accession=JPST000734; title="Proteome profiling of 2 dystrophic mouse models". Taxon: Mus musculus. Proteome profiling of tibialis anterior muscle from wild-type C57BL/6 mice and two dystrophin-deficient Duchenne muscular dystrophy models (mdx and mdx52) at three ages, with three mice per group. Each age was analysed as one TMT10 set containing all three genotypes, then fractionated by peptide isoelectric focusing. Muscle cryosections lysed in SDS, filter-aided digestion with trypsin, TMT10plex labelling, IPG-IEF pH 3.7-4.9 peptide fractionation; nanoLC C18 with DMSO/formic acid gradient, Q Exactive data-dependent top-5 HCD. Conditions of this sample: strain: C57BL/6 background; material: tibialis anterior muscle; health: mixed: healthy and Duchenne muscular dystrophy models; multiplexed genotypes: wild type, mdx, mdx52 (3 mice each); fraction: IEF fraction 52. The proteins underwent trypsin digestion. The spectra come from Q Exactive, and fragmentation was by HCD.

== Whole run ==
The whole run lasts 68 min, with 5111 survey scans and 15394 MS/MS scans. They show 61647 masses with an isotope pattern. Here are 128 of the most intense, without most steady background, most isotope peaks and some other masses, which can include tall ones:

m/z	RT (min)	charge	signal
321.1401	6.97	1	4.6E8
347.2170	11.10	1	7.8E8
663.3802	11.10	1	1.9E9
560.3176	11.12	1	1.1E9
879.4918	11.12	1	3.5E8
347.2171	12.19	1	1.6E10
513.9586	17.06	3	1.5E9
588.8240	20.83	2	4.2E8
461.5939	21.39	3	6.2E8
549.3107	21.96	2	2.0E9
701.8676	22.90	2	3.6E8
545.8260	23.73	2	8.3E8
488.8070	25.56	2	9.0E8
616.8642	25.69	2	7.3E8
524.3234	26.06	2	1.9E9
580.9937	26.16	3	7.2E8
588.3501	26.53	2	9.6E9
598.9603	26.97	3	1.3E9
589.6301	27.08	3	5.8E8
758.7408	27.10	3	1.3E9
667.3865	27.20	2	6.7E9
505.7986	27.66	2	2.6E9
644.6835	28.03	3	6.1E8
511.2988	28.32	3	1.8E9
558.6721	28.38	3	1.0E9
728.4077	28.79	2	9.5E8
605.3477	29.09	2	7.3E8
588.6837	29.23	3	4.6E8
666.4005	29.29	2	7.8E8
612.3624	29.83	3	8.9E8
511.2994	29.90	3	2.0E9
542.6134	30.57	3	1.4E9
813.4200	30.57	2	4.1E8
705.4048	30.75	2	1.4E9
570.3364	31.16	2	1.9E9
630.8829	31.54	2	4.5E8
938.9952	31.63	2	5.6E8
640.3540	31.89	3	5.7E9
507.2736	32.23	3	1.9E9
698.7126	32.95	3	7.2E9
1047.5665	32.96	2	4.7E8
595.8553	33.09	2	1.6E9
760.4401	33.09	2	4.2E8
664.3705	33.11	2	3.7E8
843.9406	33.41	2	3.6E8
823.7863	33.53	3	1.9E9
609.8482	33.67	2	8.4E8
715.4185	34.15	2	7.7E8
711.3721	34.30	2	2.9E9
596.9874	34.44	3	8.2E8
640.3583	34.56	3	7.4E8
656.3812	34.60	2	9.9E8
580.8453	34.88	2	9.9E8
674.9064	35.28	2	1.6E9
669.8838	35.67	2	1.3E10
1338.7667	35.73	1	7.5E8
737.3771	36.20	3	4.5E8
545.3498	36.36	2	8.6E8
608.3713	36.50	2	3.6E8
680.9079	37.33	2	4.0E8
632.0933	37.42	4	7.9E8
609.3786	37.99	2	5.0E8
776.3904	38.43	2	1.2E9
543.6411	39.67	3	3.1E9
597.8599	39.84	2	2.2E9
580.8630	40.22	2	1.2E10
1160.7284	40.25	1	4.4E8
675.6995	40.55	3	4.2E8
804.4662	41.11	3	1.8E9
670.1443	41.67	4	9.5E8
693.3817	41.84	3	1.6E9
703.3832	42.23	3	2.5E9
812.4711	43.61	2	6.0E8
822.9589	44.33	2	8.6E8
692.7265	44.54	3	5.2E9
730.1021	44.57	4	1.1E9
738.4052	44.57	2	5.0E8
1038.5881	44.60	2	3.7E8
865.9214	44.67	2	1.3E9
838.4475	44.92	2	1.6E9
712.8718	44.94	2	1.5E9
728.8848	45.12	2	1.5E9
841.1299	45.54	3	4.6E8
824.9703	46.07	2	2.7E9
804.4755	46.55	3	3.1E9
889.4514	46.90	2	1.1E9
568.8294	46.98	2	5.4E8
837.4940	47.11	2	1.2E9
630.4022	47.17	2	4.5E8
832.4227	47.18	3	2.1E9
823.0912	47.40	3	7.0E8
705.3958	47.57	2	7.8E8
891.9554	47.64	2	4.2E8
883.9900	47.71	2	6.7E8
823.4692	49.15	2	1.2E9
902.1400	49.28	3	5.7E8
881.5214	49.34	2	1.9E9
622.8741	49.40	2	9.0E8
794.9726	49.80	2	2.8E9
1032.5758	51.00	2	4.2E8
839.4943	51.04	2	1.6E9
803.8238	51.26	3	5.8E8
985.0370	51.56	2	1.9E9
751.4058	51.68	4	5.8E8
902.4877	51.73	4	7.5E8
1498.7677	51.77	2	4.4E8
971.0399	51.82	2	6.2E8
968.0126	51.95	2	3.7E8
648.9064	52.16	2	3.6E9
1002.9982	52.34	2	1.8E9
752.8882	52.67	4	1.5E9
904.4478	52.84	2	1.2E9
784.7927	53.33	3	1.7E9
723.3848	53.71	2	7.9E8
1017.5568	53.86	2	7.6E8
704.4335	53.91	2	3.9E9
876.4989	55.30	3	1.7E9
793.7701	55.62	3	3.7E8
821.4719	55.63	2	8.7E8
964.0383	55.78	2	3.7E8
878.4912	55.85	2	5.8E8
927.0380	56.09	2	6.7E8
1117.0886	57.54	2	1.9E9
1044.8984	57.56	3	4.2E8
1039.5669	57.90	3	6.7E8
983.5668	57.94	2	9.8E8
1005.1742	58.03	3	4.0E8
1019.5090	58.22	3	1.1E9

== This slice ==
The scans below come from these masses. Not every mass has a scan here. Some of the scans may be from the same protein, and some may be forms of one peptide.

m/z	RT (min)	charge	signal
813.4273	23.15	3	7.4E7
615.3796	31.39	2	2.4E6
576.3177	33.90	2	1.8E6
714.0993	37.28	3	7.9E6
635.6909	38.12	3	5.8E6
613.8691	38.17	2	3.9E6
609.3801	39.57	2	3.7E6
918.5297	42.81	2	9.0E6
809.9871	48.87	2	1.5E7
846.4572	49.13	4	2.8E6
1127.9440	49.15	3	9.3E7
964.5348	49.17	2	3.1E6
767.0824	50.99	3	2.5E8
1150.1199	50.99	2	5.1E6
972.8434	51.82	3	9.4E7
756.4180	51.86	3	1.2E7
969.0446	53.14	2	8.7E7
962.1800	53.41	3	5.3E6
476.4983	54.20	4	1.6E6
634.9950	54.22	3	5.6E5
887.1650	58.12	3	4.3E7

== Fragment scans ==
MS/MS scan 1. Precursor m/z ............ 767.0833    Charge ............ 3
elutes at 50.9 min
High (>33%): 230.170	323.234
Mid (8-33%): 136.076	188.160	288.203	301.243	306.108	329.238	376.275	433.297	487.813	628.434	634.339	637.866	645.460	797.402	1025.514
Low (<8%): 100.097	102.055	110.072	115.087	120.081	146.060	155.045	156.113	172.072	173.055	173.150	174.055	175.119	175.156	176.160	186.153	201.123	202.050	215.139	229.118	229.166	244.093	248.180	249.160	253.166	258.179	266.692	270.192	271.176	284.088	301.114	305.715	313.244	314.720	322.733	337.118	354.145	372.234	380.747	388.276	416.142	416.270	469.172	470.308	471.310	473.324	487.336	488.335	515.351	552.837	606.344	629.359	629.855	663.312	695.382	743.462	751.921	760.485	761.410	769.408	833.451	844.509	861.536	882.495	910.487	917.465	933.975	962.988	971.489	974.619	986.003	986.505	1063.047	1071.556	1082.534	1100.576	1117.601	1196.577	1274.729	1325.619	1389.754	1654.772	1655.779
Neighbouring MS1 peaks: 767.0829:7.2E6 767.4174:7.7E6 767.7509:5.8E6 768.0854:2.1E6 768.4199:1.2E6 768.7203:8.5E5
Fragment annotation: 376.275 = y1 | 266.692 = y2^2 | 645.460 = y3 | 323.234 = y3^2 | 760.485 = y4 | 380.747 = y4^2 | 861.536 = y5 | 974.619 = y6 | 487.813 = y6^2 | 1274.729 = y9 | 637.866 = y9^2 | 1389.754 = y10 | 695.382 = y10^2 | 751.921 = y11^2 | 833.451 = y12^2 | 986.003 = y14^2 | 329.238 = b1 | 416.270 = b2 | 634.339 = b3 | 797.402 = b4 | 910.487 = b5 | 1025.514 = b6 | 1082.534 = b7 | 1196.577 = b8 | 1325.619 = b9 | 1654.772 = b12 | 515.351 = y2-17 | 258.179 = y2-17^2 | 628.434 = y3-17 | 314.720 = y3-17^2 | 743.462 = y4-17 | 372.234 = y4-17^2 | 844.509 = y5-17 | 933.975 = y13-17^2 | 301.243 = a1 | 388.276 = a2 | 606.344 = a3 | 769.408 = a4 | 882.495 = a5 | 761.410 = prec-17^3 | 172.072 = GN internal | 173.055 = DG internal | 201.123 = LD-28 internal | 215.139 = IT internal | 229.118 = LD internal | 244.093 = NE internal | 270.192 = LR internal | 301.114 = GNE internal | 306.108 = SW(diox) internal | 416.142 = DGNE internal | 469.172 = SW(diox)Y internal | 102.055 = E immonium | 136.076 = Y immonium | 230.170 = intact tag | 986.505 = y14^2 isotope | 1655.779 = b12 isotope
Sequences that fit:
1. (tmt)-VSW(diox)YLDGNEITDLRK(tmt) | 0.90
From: Titin (Ttn, A2ASS6)

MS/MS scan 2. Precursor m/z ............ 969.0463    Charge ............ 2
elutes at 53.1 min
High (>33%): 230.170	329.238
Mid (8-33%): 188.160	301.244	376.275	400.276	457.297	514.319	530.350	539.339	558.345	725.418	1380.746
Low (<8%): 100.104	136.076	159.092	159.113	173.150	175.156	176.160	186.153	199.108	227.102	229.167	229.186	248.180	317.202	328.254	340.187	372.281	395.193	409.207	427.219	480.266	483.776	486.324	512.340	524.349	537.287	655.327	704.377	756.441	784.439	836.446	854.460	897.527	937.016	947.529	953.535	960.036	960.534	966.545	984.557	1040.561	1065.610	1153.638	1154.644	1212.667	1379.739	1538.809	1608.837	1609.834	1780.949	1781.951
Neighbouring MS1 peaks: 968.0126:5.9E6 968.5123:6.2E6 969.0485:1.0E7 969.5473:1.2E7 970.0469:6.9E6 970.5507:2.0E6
Fragment annotation: 376.275 = y1 | 539.339 = y2 | 725.418 = y3 | 854.460 = y4 | 953.535 = y5 | 1040.561 = y6 | 1153.638 = y7 | 1379.739 = y9 | 1608.837 = y12 | 329.238 = b1 | 400.276 = b2 | 457.297 = b3 | 558.345 = b4 | 784.439 = b6 | 897.527 = b7 | 984.557 = b8 | 1212.667 = b10 | 836.446 = y4-18 | 966.545 = b8-18 | 1065.610 = b9-18 | 1380.746 = b11-18 | 301.244 = a1 | 372.281 = a2 | 530.350 = a4 | 756.441 = a6 | 960.036 = prec-18^2 | 960.534 = prec-17^2 | 199.108 = TP internal | 227.102 = PE internal | 340.187 = PEL internal | 427.219 = PELS internal | 655.327 = PELSVE internal | 136.076 = Y immonium | 159.092 = W immonium | 230.170 = intact tag | 1154.644 = y7 isotope
Sequences that fit:
1. (tmt)-VAGTPELSVEWYK(tmt) | 0.99
From: Titin (Ttn, A2ASS6)

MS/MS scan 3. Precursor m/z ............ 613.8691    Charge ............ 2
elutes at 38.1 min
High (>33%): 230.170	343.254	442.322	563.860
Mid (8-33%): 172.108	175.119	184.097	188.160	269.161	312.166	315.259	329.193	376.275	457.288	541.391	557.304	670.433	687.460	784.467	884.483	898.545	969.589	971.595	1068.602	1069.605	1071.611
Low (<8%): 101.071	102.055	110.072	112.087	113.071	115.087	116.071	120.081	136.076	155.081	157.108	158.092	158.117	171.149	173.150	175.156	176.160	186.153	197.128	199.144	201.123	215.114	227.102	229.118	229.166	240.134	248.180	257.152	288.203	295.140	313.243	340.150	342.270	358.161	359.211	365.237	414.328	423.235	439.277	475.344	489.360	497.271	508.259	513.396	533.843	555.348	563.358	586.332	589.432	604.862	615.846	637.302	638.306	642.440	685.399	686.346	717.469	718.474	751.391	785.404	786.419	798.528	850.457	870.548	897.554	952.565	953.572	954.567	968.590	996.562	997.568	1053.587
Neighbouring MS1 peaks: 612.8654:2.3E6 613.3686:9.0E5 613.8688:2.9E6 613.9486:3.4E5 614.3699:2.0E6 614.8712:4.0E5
Fragment annotation: 175.119 = y1 | 329.193 = y3 | 557.304 = y4 | 686.346 = y5 | 884.483 = y7 | 343.254 = b1 | 442.322 = b2 | 541.391 = b3 | 670.433 = b4 | 898.545 = b5 | 157.108 = y1-18 | 158.092 = y1-17 | 215.114 = y2-17 | 312.166 = y3-17 | 315.259 = a1 | 414.328 = a2 | 513.396 = a3 | 642.440 = a4 | 870.548 = a5 | 604.862 = prec-18^2 | 102.055 = E immonium | 112.087 = R-17 immonium | 230.170 = intact tag
Sequences that fit:
1. (tmt)-IVVEK(succ)PGR | 0.90
From: Titin (Ttn, A2ASS6)

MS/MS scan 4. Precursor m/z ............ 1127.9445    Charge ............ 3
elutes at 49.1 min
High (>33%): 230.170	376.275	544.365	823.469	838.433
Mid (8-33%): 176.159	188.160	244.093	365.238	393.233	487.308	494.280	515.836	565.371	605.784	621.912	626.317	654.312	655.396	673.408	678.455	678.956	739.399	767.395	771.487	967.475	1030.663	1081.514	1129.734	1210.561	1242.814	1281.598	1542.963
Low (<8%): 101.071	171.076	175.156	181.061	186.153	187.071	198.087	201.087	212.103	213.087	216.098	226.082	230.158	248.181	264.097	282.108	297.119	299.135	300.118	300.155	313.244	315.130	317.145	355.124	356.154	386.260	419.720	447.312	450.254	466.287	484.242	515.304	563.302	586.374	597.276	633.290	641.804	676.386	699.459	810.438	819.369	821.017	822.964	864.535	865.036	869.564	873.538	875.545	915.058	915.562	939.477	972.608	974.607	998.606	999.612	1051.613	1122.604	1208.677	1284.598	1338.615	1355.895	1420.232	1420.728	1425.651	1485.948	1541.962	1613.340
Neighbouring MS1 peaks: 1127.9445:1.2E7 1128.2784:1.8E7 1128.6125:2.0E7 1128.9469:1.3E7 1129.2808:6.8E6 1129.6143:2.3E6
Fragment annotation: 376.275 = y1 | 447.312 = y2 | 544.365 = y3 | 673.408 = y4 | 1030.663 = y5 | 515.836 = y5^2 | 1129.734 = y6 | 565.371 = y6^2 | 1242.814 = y7 | 621.912 = y7^2 | 1355.895 = y8 | 678.455 = y8^2 | 1541.962 = y10 | 771.487 = y10^2 | 821.017 = y11^2 | 864.535 = y12^2 | 915.058 = y13^2 | 393.233 = b1 | 494.280 = b2 | 654.312 = b3 | 767.395 = b4 | 838.433 = b5 | 967.475 = b6 | 1081.514 = b7 | 1210.561 = b8 | 1281.598 = b9 | 1338.615 = b10 | 1425.651 = b11 | 655.396 = y4-18 | 365.238 = a1 | 466.287 = a2 | 626.317 = a3 | 739.399 = a4 | 810.438 = a5 | 939.477 = a6 | 187.071 = GE internal | 198.087 = SQ-18 internal | 201.087 = AE internal | 216.098 = SQ internal | 226.082 = EN-18 internal | 244.093 = EN internal | 297.119 = AEN-18 internal | 299.135 = SQT-18 internal | 300.155 = GEL internal | 315.130 = AEN internal | 317.145 = SQT internal | 487.308 = K(tmt)E internal | 586.374 = VK(tmt)E internal | 699.459 = IVK(tmt)E internal | 101.071 = Q immonium | 230.170 = intact tag | 678.956 = y8^2 isotope | 915.562 = y13^2 isotope | 1542.963 = y10 isotope
Sequences that fit:
1. (tmt)-YTC(cam)LAENEAGSQTSVGELIVK(tmt)EPAK(tmt) | 0.99
From: Titin (Ttn, A2ASS6)

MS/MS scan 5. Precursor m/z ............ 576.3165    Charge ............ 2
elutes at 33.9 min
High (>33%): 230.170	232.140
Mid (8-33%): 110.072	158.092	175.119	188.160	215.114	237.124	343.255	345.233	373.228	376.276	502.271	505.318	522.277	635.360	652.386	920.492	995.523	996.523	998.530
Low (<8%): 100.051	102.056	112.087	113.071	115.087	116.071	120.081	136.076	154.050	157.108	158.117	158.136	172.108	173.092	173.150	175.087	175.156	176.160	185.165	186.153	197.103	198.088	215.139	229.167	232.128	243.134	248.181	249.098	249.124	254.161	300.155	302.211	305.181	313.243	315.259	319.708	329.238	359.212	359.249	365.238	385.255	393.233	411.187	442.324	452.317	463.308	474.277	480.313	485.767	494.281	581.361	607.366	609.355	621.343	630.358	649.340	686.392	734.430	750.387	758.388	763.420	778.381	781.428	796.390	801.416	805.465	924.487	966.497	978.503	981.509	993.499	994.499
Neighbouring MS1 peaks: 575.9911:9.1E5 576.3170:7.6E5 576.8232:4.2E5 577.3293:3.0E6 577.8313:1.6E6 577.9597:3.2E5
Fragment annotation: 175.119 = y1 | 232.140 = y2 | 630.358 = y6 | 393.233 = b1 | 522.277 = b2 | 635.360 = b3 | 734.430 = b4 | 805.465 = b5 | 920.492 = b6 | 157.108 = y1-18 | 158.092 = y1-17 | 215.114 = y2-17 | 365.238 = a1 | 494.281 = a2 | 607.366 = a3 | 102.056 = E immonium | 112.087 = R-17 immonium | 136.076 = Y immonium | 230.170 = intact tag
Sequences that fit:
1. (tmt)-YEIVADGR | 0.99
From: Titin (Ttn, A2ASS6)

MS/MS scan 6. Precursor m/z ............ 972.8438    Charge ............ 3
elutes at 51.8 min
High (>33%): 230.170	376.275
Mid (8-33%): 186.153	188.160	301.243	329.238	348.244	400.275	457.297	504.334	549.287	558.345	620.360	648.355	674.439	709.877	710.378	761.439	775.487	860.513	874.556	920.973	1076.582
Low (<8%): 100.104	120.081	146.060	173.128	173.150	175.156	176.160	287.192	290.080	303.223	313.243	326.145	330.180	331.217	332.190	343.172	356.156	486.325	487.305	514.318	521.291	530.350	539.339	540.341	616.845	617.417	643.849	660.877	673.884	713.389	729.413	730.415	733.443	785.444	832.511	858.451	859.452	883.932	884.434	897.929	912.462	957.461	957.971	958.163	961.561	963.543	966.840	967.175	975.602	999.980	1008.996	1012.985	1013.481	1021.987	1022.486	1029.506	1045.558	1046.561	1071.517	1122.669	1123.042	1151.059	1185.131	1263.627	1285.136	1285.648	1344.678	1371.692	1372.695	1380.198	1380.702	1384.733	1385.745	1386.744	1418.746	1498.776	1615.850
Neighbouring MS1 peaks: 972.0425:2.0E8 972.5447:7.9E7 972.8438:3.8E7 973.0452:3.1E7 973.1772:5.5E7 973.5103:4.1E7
Fragment annotation: 376.275 = y1 | 504.334 = y2 | 617.417 = y3 | 674.439 = y4 | 775.487 = y5 | 874.556 = y6 | 975.602 = y7 | 1122.669 = y8 | 1498.776 = y11 | 920.973 = y14^2 | 331.217 = b1 | 549.287 = b2 | 648.355 = b3 | 761.439 = b4 | 860.513 = b5 | 961.561 = b6 | 1076.582 = b7 | 616.845 = b8^2 | 1418.746 = b10 | 709.877 = b10^2 | 897.929 = b13^2 | 1021.987 = b15^2 | 1071.517 = b16^2 | 486.325 = y2-18 | 487.305 = y2-17 | 912.462 = y14-17^2 | 1285.136 = y20-17^2 | 643.849 = b9-17^2 | 1012.985 = b15-18^2 | 1013.481 = b15-17^2 | 303.223 = a1 | 521.291 = a2 | 620.360 = a3 | 733.443 = a4 | 832.511 = a5 | 966.840 = prec-18^3 | 967.175 = prec-17^3 | 290.080 = C(cam)E internal | 343.172 = DRA internal | 120.081 = F immonium | 230.170 = intact tag | 710.378 = b10^2 isotope | 1022.486 = b15^2 isotope | 1285.648 = y20-17^2 isotope
Sequences that fit:
1. (tmt)-TW(diox)VLVTDRADSC(cam)EFTVTGLQK(tmt) | 0.90
From: Titin (Ttn, A2ASS6)

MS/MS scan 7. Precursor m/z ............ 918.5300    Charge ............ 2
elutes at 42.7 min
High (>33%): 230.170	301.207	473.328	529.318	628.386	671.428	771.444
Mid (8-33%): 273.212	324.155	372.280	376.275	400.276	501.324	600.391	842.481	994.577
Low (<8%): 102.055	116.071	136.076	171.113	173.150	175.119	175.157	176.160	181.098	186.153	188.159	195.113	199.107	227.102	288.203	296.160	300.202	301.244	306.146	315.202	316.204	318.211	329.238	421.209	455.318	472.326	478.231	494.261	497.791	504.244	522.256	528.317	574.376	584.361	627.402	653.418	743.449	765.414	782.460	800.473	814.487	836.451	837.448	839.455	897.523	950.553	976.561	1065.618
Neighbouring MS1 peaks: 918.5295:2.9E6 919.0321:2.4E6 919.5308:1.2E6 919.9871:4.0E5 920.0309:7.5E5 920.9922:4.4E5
Fragment annotation: 376.275 = y1 | 473.328 = y2 | 574.376 = y3 | 671.428 = y4 | 800.473 = y5 | 897.523 = y6 | 994.577 = y7 | 497.791 = y7^2 | 1065.618 = y8 | 301.207 = b1 | 400.276 = b2 | 529.318 = b3 | 628.386 = b4 | 771.444 = b5 | 842.481 = b6 | 455.318 = y2-18 | 653.418 = y4-18 | 782.460 = y5-18 | 976.561 = y7-18 | 273.212 = a1 | 372.280 = a2 | 501.324 = a3 | 600.391 = a4 | 743.449 = a5 | 814.487 = a6 | 171.113 = PT-28 internal | 181.098 = PT-18 internal | 195.113 = PP internal | 199.107 = PT internal | 227.102 = PE internal | 296.160 = PTP internal | 306.146 = PPE-18 internal | 324.155 = PPE internal | 421.209 = PPEP internal | 522.256 = PPEPT internal | 102.055 = E immonium | 230.170 = intact tag
Sequences that fit:
1. (tmt)-AVEVE(me)APPEPTPK(tmt) | 0.90
From: Titin (Ttn, A2ASS6)

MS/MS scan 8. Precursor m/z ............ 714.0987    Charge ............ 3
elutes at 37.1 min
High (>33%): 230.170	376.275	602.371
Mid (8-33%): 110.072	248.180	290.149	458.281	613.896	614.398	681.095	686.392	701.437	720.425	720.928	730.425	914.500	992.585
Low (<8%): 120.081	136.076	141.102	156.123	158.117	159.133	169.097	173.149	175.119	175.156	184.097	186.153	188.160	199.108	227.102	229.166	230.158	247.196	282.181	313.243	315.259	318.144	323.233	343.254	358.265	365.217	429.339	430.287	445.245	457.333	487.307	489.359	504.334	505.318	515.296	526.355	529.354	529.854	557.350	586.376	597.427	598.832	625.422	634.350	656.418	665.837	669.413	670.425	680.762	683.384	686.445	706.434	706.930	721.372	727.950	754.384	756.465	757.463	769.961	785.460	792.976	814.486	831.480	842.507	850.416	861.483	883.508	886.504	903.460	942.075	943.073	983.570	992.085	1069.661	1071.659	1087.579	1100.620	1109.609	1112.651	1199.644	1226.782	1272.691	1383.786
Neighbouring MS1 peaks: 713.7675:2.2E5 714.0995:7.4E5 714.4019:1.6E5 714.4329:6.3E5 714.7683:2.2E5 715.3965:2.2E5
Fragment annotation: 376.275 = y1 | 505.318 = y2 | 602.371 = y3 | 701.437 = y4 | 529.854 = y5^2 | 1226.782 = y7 | 613.896 = y7^2 | 727.950 = y9^2 | 458.281 = b1 | 557.350 = b2 | 686.392 = b3 | 785.460 = b4 | 914.500 = b5 | 720.425 = b8^2 | 769.961 = b9^2 | 358.265 = y1-18 | 487.307 = y2-18 | 669.413 = y8-18^2 | 430.287 = a1 | 529.354 = a2 | 757.463 = a4 | 886.504 = a5 | 526.355 = PAK(tmt) internal | 625.422 = PAK(tmt)V internal | 230.170 = intact tag | 614.398 = y7^2 isotope | 720.928 = b8^2 isotope
Sequences that fit:
1. (tmt)-K(succ)VEVEPAK(tmt)VPEK(tmt) | 0.90
From: Titin (Ttn, A2ASS6)

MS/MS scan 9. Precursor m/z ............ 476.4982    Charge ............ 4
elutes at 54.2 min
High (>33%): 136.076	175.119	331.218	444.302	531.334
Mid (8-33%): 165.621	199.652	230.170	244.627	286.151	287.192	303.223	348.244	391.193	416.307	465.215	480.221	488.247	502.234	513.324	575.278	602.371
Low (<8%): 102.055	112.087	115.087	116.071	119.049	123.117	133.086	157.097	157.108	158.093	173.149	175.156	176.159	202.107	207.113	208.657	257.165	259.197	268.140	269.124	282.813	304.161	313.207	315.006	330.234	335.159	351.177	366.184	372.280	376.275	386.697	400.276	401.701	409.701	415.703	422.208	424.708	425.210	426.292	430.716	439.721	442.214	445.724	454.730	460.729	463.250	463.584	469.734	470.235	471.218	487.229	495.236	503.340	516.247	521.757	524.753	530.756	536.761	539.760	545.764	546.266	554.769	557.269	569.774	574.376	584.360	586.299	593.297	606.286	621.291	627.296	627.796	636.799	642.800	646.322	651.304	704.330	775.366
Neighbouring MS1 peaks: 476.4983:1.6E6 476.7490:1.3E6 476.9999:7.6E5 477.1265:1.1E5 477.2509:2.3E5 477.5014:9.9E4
Fragment annotation: 175.119 = y1 | 304.161 = y2 | 391.193 = y3 | 488.247 = y4 | 244.627 = y4^2 | 575.278 = y5 | 569.774 = y10^2 | 651.304 = y11^2 | 331.218 = b1 | 444.302 = b2 | 531.334 = b3 | 602.371 = b4 | 157.108 = y1-18 | 158.093 = y1-17 | 286.151 = y2-18 | 470.235 = y4-18 | 471.218 = y4-17 | 557.269 = y5-18 | 426.292 = b2-18 | 513.324 = b3-18 | 584.360 = b4-18 | 303.223 = a1 | 416.307 = a2 | 503.340 = a3 | 574.376 = a4 | 102.055 = E immonium | 112.087 = R-17 immonium | 136.076 = Y immonium | 230.170 = intact tag
Sequences that fit:
1. (tmt)-TISAYAELVISPSER and a calcium ion in place of two protons (+37.947 Da), position not fixed by the fragments | 0.90
From: Titin (Ttn, A2ASS6)

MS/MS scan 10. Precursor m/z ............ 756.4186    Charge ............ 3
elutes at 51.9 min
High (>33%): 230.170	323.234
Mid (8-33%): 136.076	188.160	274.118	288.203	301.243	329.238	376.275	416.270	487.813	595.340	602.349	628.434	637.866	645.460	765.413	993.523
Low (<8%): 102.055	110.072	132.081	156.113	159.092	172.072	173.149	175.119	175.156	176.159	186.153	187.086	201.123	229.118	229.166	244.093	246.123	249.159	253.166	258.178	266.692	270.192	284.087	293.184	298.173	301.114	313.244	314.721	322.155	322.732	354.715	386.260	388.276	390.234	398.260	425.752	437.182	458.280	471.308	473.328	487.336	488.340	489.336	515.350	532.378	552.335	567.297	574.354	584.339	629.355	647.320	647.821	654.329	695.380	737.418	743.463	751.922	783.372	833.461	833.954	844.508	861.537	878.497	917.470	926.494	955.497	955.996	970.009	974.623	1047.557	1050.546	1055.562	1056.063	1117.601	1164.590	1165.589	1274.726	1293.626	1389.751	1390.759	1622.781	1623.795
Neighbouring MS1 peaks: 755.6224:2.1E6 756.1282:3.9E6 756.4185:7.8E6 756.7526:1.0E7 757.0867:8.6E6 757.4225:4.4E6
Relative to scan 1, this peptide measures about 31.99 Da lighter. Shared peaks include scan 1's y6, y6^2, y9, y9^2, y10, y10^2, y11^2 and y12^2. Moved by the same mass: that scan's b3 to 602.349, b4 to 765.413, b5 to 878.497, b6 to 993.523, b7 to 1050.546.
Fragment annotation: 376.275 = y1 | 532.378 = y2 | 266.692 = y2^2 | 645.460 = y3 | 323.234 = y3^2 | 861.537 = y5 | 974.623 = y6 | 487.813 = y6^2 | 552.335 = y7^2 | 1274.726 = y9 | 637.866 = y9^2 | 1389.751 = y10 | 695.380 = y10^2 | 751.922 = y11^2 | 833.461 = y12^2 | 926.494 = y13^2 | 970.009 = y14^2 | 329.238 = b1 | 416.270 = b2 | 602.349 = b3 | 765.413 = b4 | 878.497 = b5 | 993.523 = b6 | 1050.546 = b7 | 1164.590 = b8 | 1293.626 = b9 | 1622.781 = b12 | 515.350 = y2-17 | 258.178 = y2-17^2 | 628.434 = y3-17 | 314.721 = y3-17^2 | 743.463 = y4-17 | 844.508 = y5-17 | 629.355 = y9-17^2 | 398.260 = b2-18 | 584.339 = b3-18 | 301.243 = a1 | 388.276 = a2 | 574.354 = a3 | 737.418 = a4 | 172.072 = GN internal | 201.123 = LD-28 internal | 229.118 = LD internal | 244.093 = NE internal | 246.123 = SW-28 internal | 270.192 = LR internal | 274.118 = SW internal | 301.114 = GNE internal | 437.182 = SWY internal | 102.055 = E immonium | 136.076 = Y immonium | 159.092 = W immonium | 230.170 = intact tag | 1165.589 = b8 isotope | 1390.759 = y10 isotope | 1623.795 = b12 isotope
Sequences that fit:
1. (tmt)-VSWYLDGNEITDLRK(tmt) | 0.99
From: Titin (Ttn, A2ASS6)

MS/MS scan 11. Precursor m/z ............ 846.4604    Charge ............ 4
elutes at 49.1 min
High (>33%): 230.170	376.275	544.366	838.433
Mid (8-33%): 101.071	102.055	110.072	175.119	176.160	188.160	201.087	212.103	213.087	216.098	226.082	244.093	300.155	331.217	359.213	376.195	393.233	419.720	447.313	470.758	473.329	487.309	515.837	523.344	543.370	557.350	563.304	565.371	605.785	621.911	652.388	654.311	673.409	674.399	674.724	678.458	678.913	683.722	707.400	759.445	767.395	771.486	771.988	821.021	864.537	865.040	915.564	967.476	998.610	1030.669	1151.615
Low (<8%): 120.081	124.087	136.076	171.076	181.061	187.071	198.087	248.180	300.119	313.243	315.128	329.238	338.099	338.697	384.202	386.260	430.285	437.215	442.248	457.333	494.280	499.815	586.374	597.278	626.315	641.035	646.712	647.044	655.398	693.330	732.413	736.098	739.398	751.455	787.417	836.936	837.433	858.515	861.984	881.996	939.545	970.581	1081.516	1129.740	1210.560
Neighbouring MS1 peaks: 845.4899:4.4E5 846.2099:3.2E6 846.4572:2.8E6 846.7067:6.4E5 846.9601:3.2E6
Fragment annotation: 376.275 = y1 | 447.313 = y2 | 544.366 = y3 | 673.409 = y4 | 1030.669 = y5 | 515.837 = y5^2 | 1129.740 = y6 | 565.371 = y6^2 | 621.911 = y7^2 | 678.458 = y8^2 | 771.486 = y10^2 | 821.021 = y11^2 | 864.537 = y12^2 | 393.233 = b1 | 494.280 = b2 | 654.311 = b3 | 767.395 = b4 | 838.433 = b5 | 967.476 = b6 | 1081.516 = b7 | 1210.560 = b8 | 430.285 = y2-17 | 655.398 = y4-18 | 970.581 = y14-17^2 | 626.315 = a3 | 739.398 = a4 | 198.087 = AGS-18 internal | 216.098 = AGS internal | 300.155 = GEL internal | 315.128 = AEN internal | 586.374 = VK(tmt)E internal | 101.071 = Q immonium | 102.055 = E immonium | 136.076 = Y immonium | 230.170 = intact tag | 771.988 = y10^2 isotope | 865.040 = y12^2 isotope
Sequences that fit:
1. (tmt)-YTC(cam)LAENEAGSQTSVGELIVK(tmt)EPAK(tmt) selected as M+1 | 0.99
From: Titin (Ttn, A2ASS6)

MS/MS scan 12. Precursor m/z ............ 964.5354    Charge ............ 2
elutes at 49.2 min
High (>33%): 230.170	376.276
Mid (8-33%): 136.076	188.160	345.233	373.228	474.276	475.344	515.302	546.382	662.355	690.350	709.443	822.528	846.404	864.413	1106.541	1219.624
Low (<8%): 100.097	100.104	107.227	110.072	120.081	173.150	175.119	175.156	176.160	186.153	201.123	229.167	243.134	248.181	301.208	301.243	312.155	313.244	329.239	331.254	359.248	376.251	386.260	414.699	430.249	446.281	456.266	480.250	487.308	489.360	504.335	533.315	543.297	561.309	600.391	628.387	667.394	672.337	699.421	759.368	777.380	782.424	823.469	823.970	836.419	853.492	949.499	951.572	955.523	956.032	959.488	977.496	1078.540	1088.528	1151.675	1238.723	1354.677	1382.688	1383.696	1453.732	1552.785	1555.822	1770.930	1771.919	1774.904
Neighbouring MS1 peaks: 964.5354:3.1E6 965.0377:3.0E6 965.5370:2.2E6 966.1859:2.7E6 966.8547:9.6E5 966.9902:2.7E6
Fragment annotation: 376.276 = y1 | 475.344 = y2 | 546.382 = y3 | 709.443 = y4 | 822.528 = y5 | 951.572 = y6 | 1238.723 = y9 | 373.228 = b1 | 474.276 = b2 | 561.309 = b3 | 690.350 = b4 | 777.380 = b5 | 864.413 = b6 | 977.496 = b7 | 1106.541 = b8 | 1219.624 = b9 | 1382.688 = b10 | 1453.732 = b11 | 1552.785 = b12 | 359.248 = y1-17 | 456.266 = b2-18 | 543.297 = b3-18 | 672.337 = b4-18 | 759.368 = b5-18 | 846.404 = b6-18 | 959.488 = b7-18 | 1088.528 = b8-18 | 345.233 = a1 | 446.281 = a2 | 533.315 = a3 | 662.355 = a4 | 836.419 = a6 | 949.499 = a7 | 1078.540 = a8 | 955.523 = prec-18^2 | 201.123 = SL internal | 243.134 = LE internal | 136.076 = Y immonium | 230.170 = intact tag | 956.032 = prec-18^2 isotope | 1383.696 = b10 isotope
Sequences that fit:
1. (tmt)-E(me)TSESSLELYAVK(tmt) | 0.90
From: Titin (Ttn, A2ASS6)

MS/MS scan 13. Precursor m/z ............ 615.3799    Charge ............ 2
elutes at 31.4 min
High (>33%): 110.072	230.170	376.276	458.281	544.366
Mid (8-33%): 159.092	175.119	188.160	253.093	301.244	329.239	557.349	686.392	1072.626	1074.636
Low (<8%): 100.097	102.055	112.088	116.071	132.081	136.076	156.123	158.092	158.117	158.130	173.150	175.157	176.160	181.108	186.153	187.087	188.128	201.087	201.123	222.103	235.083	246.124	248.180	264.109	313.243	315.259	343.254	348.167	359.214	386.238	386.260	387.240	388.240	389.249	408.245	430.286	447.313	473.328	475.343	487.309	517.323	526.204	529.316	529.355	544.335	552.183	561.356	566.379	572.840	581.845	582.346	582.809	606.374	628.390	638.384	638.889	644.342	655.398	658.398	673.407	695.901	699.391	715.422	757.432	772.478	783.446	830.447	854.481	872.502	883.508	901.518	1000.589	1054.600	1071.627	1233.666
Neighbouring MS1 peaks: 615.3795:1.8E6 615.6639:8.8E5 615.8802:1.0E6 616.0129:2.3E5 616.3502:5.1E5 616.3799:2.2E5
Fragment annotation: 376.276 = y1 | 447.313 = y2 | 544.366 = y3 | 673.407 = y4 | 772.478 = y5 | 901.518 = y6 | 329.239 = b1 | 458.281 = b2 | 557.349 = b3 | 686.392 = b4 | 783.446 = b5 | 854.481 = b6 | 655.398 = y4-18 | 883.508 = y6-18 | 301.244 = a1 | 430.286 = a2 | 529.355 = a3 | 658.398 = a4 | 606.374 = prec-18^2 | 102.055 = E immonium | 230.170 = intact tag
Sequences that fit:
1. (tmt)-VEVEPAK(tmt) | 0.99
From: Titin (Ttn, A2ASS6)

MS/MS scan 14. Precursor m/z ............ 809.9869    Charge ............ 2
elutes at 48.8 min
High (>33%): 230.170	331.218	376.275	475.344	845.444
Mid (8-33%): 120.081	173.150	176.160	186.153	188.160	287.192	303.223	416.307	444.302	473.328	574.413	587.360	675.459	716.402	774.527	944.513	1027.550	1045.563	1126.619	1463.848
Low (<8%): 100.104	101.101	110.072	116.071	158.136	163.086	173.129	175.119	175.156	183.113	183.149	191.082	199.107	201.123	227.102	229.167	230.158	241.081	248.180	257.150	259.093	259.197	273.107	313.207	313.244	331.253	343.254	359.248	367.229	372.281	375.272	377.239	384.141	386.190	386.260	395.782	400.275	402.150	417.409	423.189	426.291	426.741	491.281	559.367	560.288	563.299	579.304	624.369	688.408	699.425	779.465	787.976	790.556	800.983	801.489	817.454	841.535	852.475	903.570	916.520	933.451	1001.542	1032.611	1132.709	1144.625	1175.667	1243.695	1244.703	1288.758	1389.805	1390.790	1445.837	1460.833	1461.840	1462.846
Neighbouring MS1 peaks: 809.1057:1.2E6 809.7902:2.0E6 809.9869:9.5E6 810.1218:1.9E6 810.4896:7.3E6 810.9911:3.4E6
Fragment annotation: 376.275 = y1 | 475.344 = y2 | 574.413 = y3 | 675.459 = y4 | 774.527 = y5 | 903.570 = y6 | 1032.611 = y7 | 1175.667 = y8 | 1288.758 = y9 | 331.218 = b1 | 444.302 = b2 | 587.360 = b3 | 716.402 = b4 | 845.444 = b5 | 944.513 = b6 | 1045.563 = b7 | 1144.625 = b8 | 1243.695 = b9 | 359.248 = y1-17 | 426.291 = b2-18 | 1027.550 = b7-18 | 1126.619 = b8-18 | 303.223 = a1 | 416.307 = a2 | 559.367 = a3 | 688.408 = a4 | 817.454 = a5 | 916.520 = a6 | 800.983 = prec-18^2 | 173.129 = VT-28 internal | 183.113 = VT-18 internal | 201.123 = VT internal | 241.081 = EE-18 internal | 257.150 = LE(me) internal | 259.093 = EE internal | 273.107 = E(me)E internal | 384.141 = E(me)EE-18 internal | 386.190 = LE(me)E internal | 402.150 = E(me)EE internal | 230.170 = intact tag | 801.489 = prec-18^2 isotope
Sequences that fit:
1. (tmt)-TLE(me)EEVTVVK(tmt) | 0.90
From: Titin (Ttn, A2ASS6)

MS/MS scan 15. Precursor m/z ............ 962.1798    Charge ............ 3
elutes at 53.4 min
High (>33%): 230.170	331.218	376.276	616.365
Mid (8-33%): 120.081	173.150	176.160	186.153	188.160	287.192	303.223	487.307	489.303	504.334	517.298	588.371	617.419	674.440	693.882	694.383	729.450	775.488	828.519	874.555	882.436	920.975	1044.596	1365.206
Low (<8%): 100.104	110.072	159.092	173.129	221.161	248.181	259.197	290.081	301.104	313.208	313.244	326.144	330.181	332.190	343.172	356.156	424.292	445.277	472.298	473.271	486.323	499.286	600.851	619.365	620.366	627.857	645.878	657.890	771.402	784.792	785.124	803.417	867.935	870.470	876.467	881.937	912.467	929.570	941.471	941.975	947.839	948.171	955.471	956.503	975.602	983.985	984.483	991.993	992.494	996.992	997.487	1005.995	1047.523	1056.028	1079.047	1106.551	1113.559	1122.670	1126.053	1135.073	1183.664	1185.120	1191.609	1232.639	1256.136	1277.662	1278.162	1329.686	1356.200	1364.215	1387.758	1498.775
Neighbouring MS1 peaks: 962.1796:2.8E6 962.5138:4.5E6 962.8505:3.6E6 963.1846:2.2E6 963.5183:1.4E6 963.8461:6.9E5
Compared with scan 6, the neutral mass is about 31.99 Da lighter. The peaks in common include that scan's y3, y4, y5, y6, y7, y8, y11 and y14^2. Shifted by that mass: scan 6's b2 to 517.298, b3 to 616.365, b4 to 729.450, b5 to 828.519, b6 to 929.570.
Fragment annotation: 376.276 = y1 | 504.334 = y2 | 617.419 = y3 | 674.440 = y4 | 775.488 = y5 | 874.555 = y6 | 975.602 = y7 | 1122.670 = y8 | 1498.775 = y11 | 920.975 = y14^2 | 1277.662 = y20^2 | 331.218 = b1 | 517.298 = b2 | 616.365 = b3 | 729.450 = b4 | 828.519 = b5 | 929.570 = b6 | 1044.596 = b7 | 600.851 = b8^2 | 693.882 = b10^2 | 881.937 = b13^2 | 955.471 = b14^2 | 1005.995 = b15^2 | 486.323 = y2-18 | 487.307 = y2-17 | 912.467 = y14-17^2 | 499.286 = b2-18 | 1183.664 = b8-17 | 627.857 = b9-17^2 | 996.992 = b15-18^2 | 997.487 = b15-17^2 | 1126.053 = b18-17^2 | 303.223 = a1 | 489.303 = a2 | 588.371 = a3 | 956.503 = prec-17^3 | 290.081 = C(cam)E internal | 343.172 = DRA internal | 120.081 = F immonium | 159.092 = W immonium | 230.170 = intact tag | 694.383 = b10^2 isotope | 882.436 = b13^2 isotope | 1278.162 = y20^2 isotope
Sequences that fit:
1. (tmt)-TWVLVTDRADSC(cam)EFTVTGLQK(tmt) | 0.99
From: Titin (Ttn, A2ASS6)

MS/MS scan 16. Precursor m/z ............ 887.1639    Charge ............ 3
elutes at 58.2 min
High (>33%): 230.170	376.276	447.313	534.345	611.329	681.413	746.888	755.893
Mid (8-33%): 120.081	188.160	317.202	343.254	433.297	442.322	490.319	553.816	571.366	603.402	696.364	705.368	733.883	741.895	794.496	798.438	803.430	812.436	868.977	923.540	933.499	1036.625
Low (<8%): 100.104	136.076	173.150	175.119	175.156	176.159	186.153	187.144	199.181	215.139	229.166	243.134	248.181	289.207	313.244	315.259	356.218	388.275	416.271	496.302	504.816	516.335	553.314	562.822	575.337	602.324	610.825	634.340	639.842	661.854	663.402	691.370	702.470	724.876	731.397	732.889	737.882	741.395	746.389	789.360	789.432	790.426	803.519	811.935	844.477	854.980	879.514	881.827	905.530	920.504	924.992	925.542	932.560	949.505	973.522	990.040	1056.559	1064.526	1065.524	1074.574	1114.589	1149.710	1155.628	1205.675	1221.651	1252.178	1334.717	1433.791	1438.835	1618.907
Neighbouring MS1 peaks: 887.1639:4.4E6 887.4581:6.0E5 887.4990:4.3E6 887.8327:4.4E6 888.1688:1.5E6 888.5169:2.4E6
Fragment annotation: 376.276 = y1 | 447.313 = y2 | 534.345 = y3 | 681.413 = y4 | 794.496 = y5 | 923.540 = y6 | 1036.625 = y7 | 1149.710 = y8 | 1438.835 = y11 | 317.202 = b1 | 416.271 = b2 | 634.340 = b3 | 496.302 = b4^2 | 553.816 = b5^2 | 1221.651 = b6 | 611.329 = b6^2 | 661.854 = b7^2 | 705.368 = b8^2 | 755.893 = b9^2 | 812.436 = b10^2 | 868.977 = b11^2 | 933.499 = b12^2 | 990.040 = b13^2 | 516.335 = y3-18 | 663.402 = y4-18 | 905.530 = y6-18 | 602.324 = b6-18^2 | 696.364 = b8-18^2 | 746.888 = b9-18^2 | 803.430 = b10-18^2 | 924.992 = b12-17^2 | 289.207 = a1 | 388.275 = a2 | 187.144 = TI-28 internal | 215.139 = TI internal | 243.134 = LE internal | 356.218 = ILE internal | 790.426 = VW(diox)K(tmt)D internal | 120.081 = F immonium | 230.170 = intact tag
Sequences that fit:
1. (tmt)-SVW(diox)K(tmt)DDTSTILELFSAK(tmt) | 0.90
From: Titin (Ttn, A2ASS6)

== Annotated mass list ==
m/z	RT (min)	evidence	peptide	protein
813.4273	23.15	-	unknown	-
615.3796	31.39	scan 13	(tmt)-VEVEPAK(tmt)	Ttn
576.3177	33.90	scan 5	(tmt)-YEIVADGR	Ttn
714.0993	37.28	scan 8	(tmt)-K(succ)VEVEPAK(tmt)VPEK(tmt)	Ttn
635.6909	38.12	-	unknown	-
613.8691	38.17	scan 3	(tmt)-IVVEK(succ)PGR	Ttn
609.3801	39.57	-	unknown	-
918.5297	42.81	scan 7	(tmt)-AVEVE(me)APPEPTPK(tmt)	Ttn
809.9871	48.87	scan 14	(tmt)-TLE(me)EEVTVVK(tmt)	Ttn
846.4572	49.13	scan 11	(tmt)-YTC(cam)LAENEAGSQTSVGELIVK(tmt)EPAK(tmt) selected as M+1	Ttn
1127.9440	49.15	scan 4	(tmt)-YTC(cam)LAENEAGSQTSVGELIVK(tmt)EPAK(tmt)	Ttn
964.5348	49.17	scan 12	(tmt)-E(me)TSESSLELYAVK(tmt)	Ttn
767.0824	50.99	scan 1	(tmt)-VSW(diox)YLDGNEITDLRK(tmt)	Ttn
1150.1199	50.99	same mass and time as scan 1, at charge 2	(tmt)-VSW(diox)YLDGNEITDLRK(tmt)	Ttn
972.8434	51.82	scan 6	(tmt)-TW(diox)VLVTDRADSC(cam)EFTVTGLQK(tmt)	Ttn
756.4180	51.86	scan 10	(tmt)-VSWYLDGNEITDLRK(tmt)	Ttn
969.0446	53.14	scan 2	(tmt)-VAGTPELSVEWYK(tmt)	Ttn
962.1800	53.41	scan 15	(tmt)-TWVLVTDRADSC(cam)EFTVTGLQK(tmt)	Ttn
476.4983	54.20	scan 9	(tmt)-TISAYAELVISPSER with a calcium ion in place of two protons (+37.947 Da) (unlocalised)	Ttn
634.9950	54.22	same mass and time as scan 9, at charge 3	(tmt)-TISAYAELVISPSER, carrying a calcium ion in place of two protons (+37.947 Da) at an undetermined site	Ttn
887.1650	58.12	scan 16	(tmt)-SVW(diox)K(tmt)DDTSTILELFSAK(tmt)	Ttn

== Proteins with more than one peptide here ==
- Scans 1, 2, 3, 4, 5, 6, 7, 8, 9, 10, 11, 12, 13, 14, 15 and 16: 13 peptides of Titin (Ttn, A2ASS6). These scans cover residues 4882-4906, 5145-5157, 5703-5719, 5781-5795, 6615-6627, 10424-10435, 12775-12787, 13006-13015, 13039-13046, 14119-14126, 14924-14944 and 15234-15248 of its 35213 residues.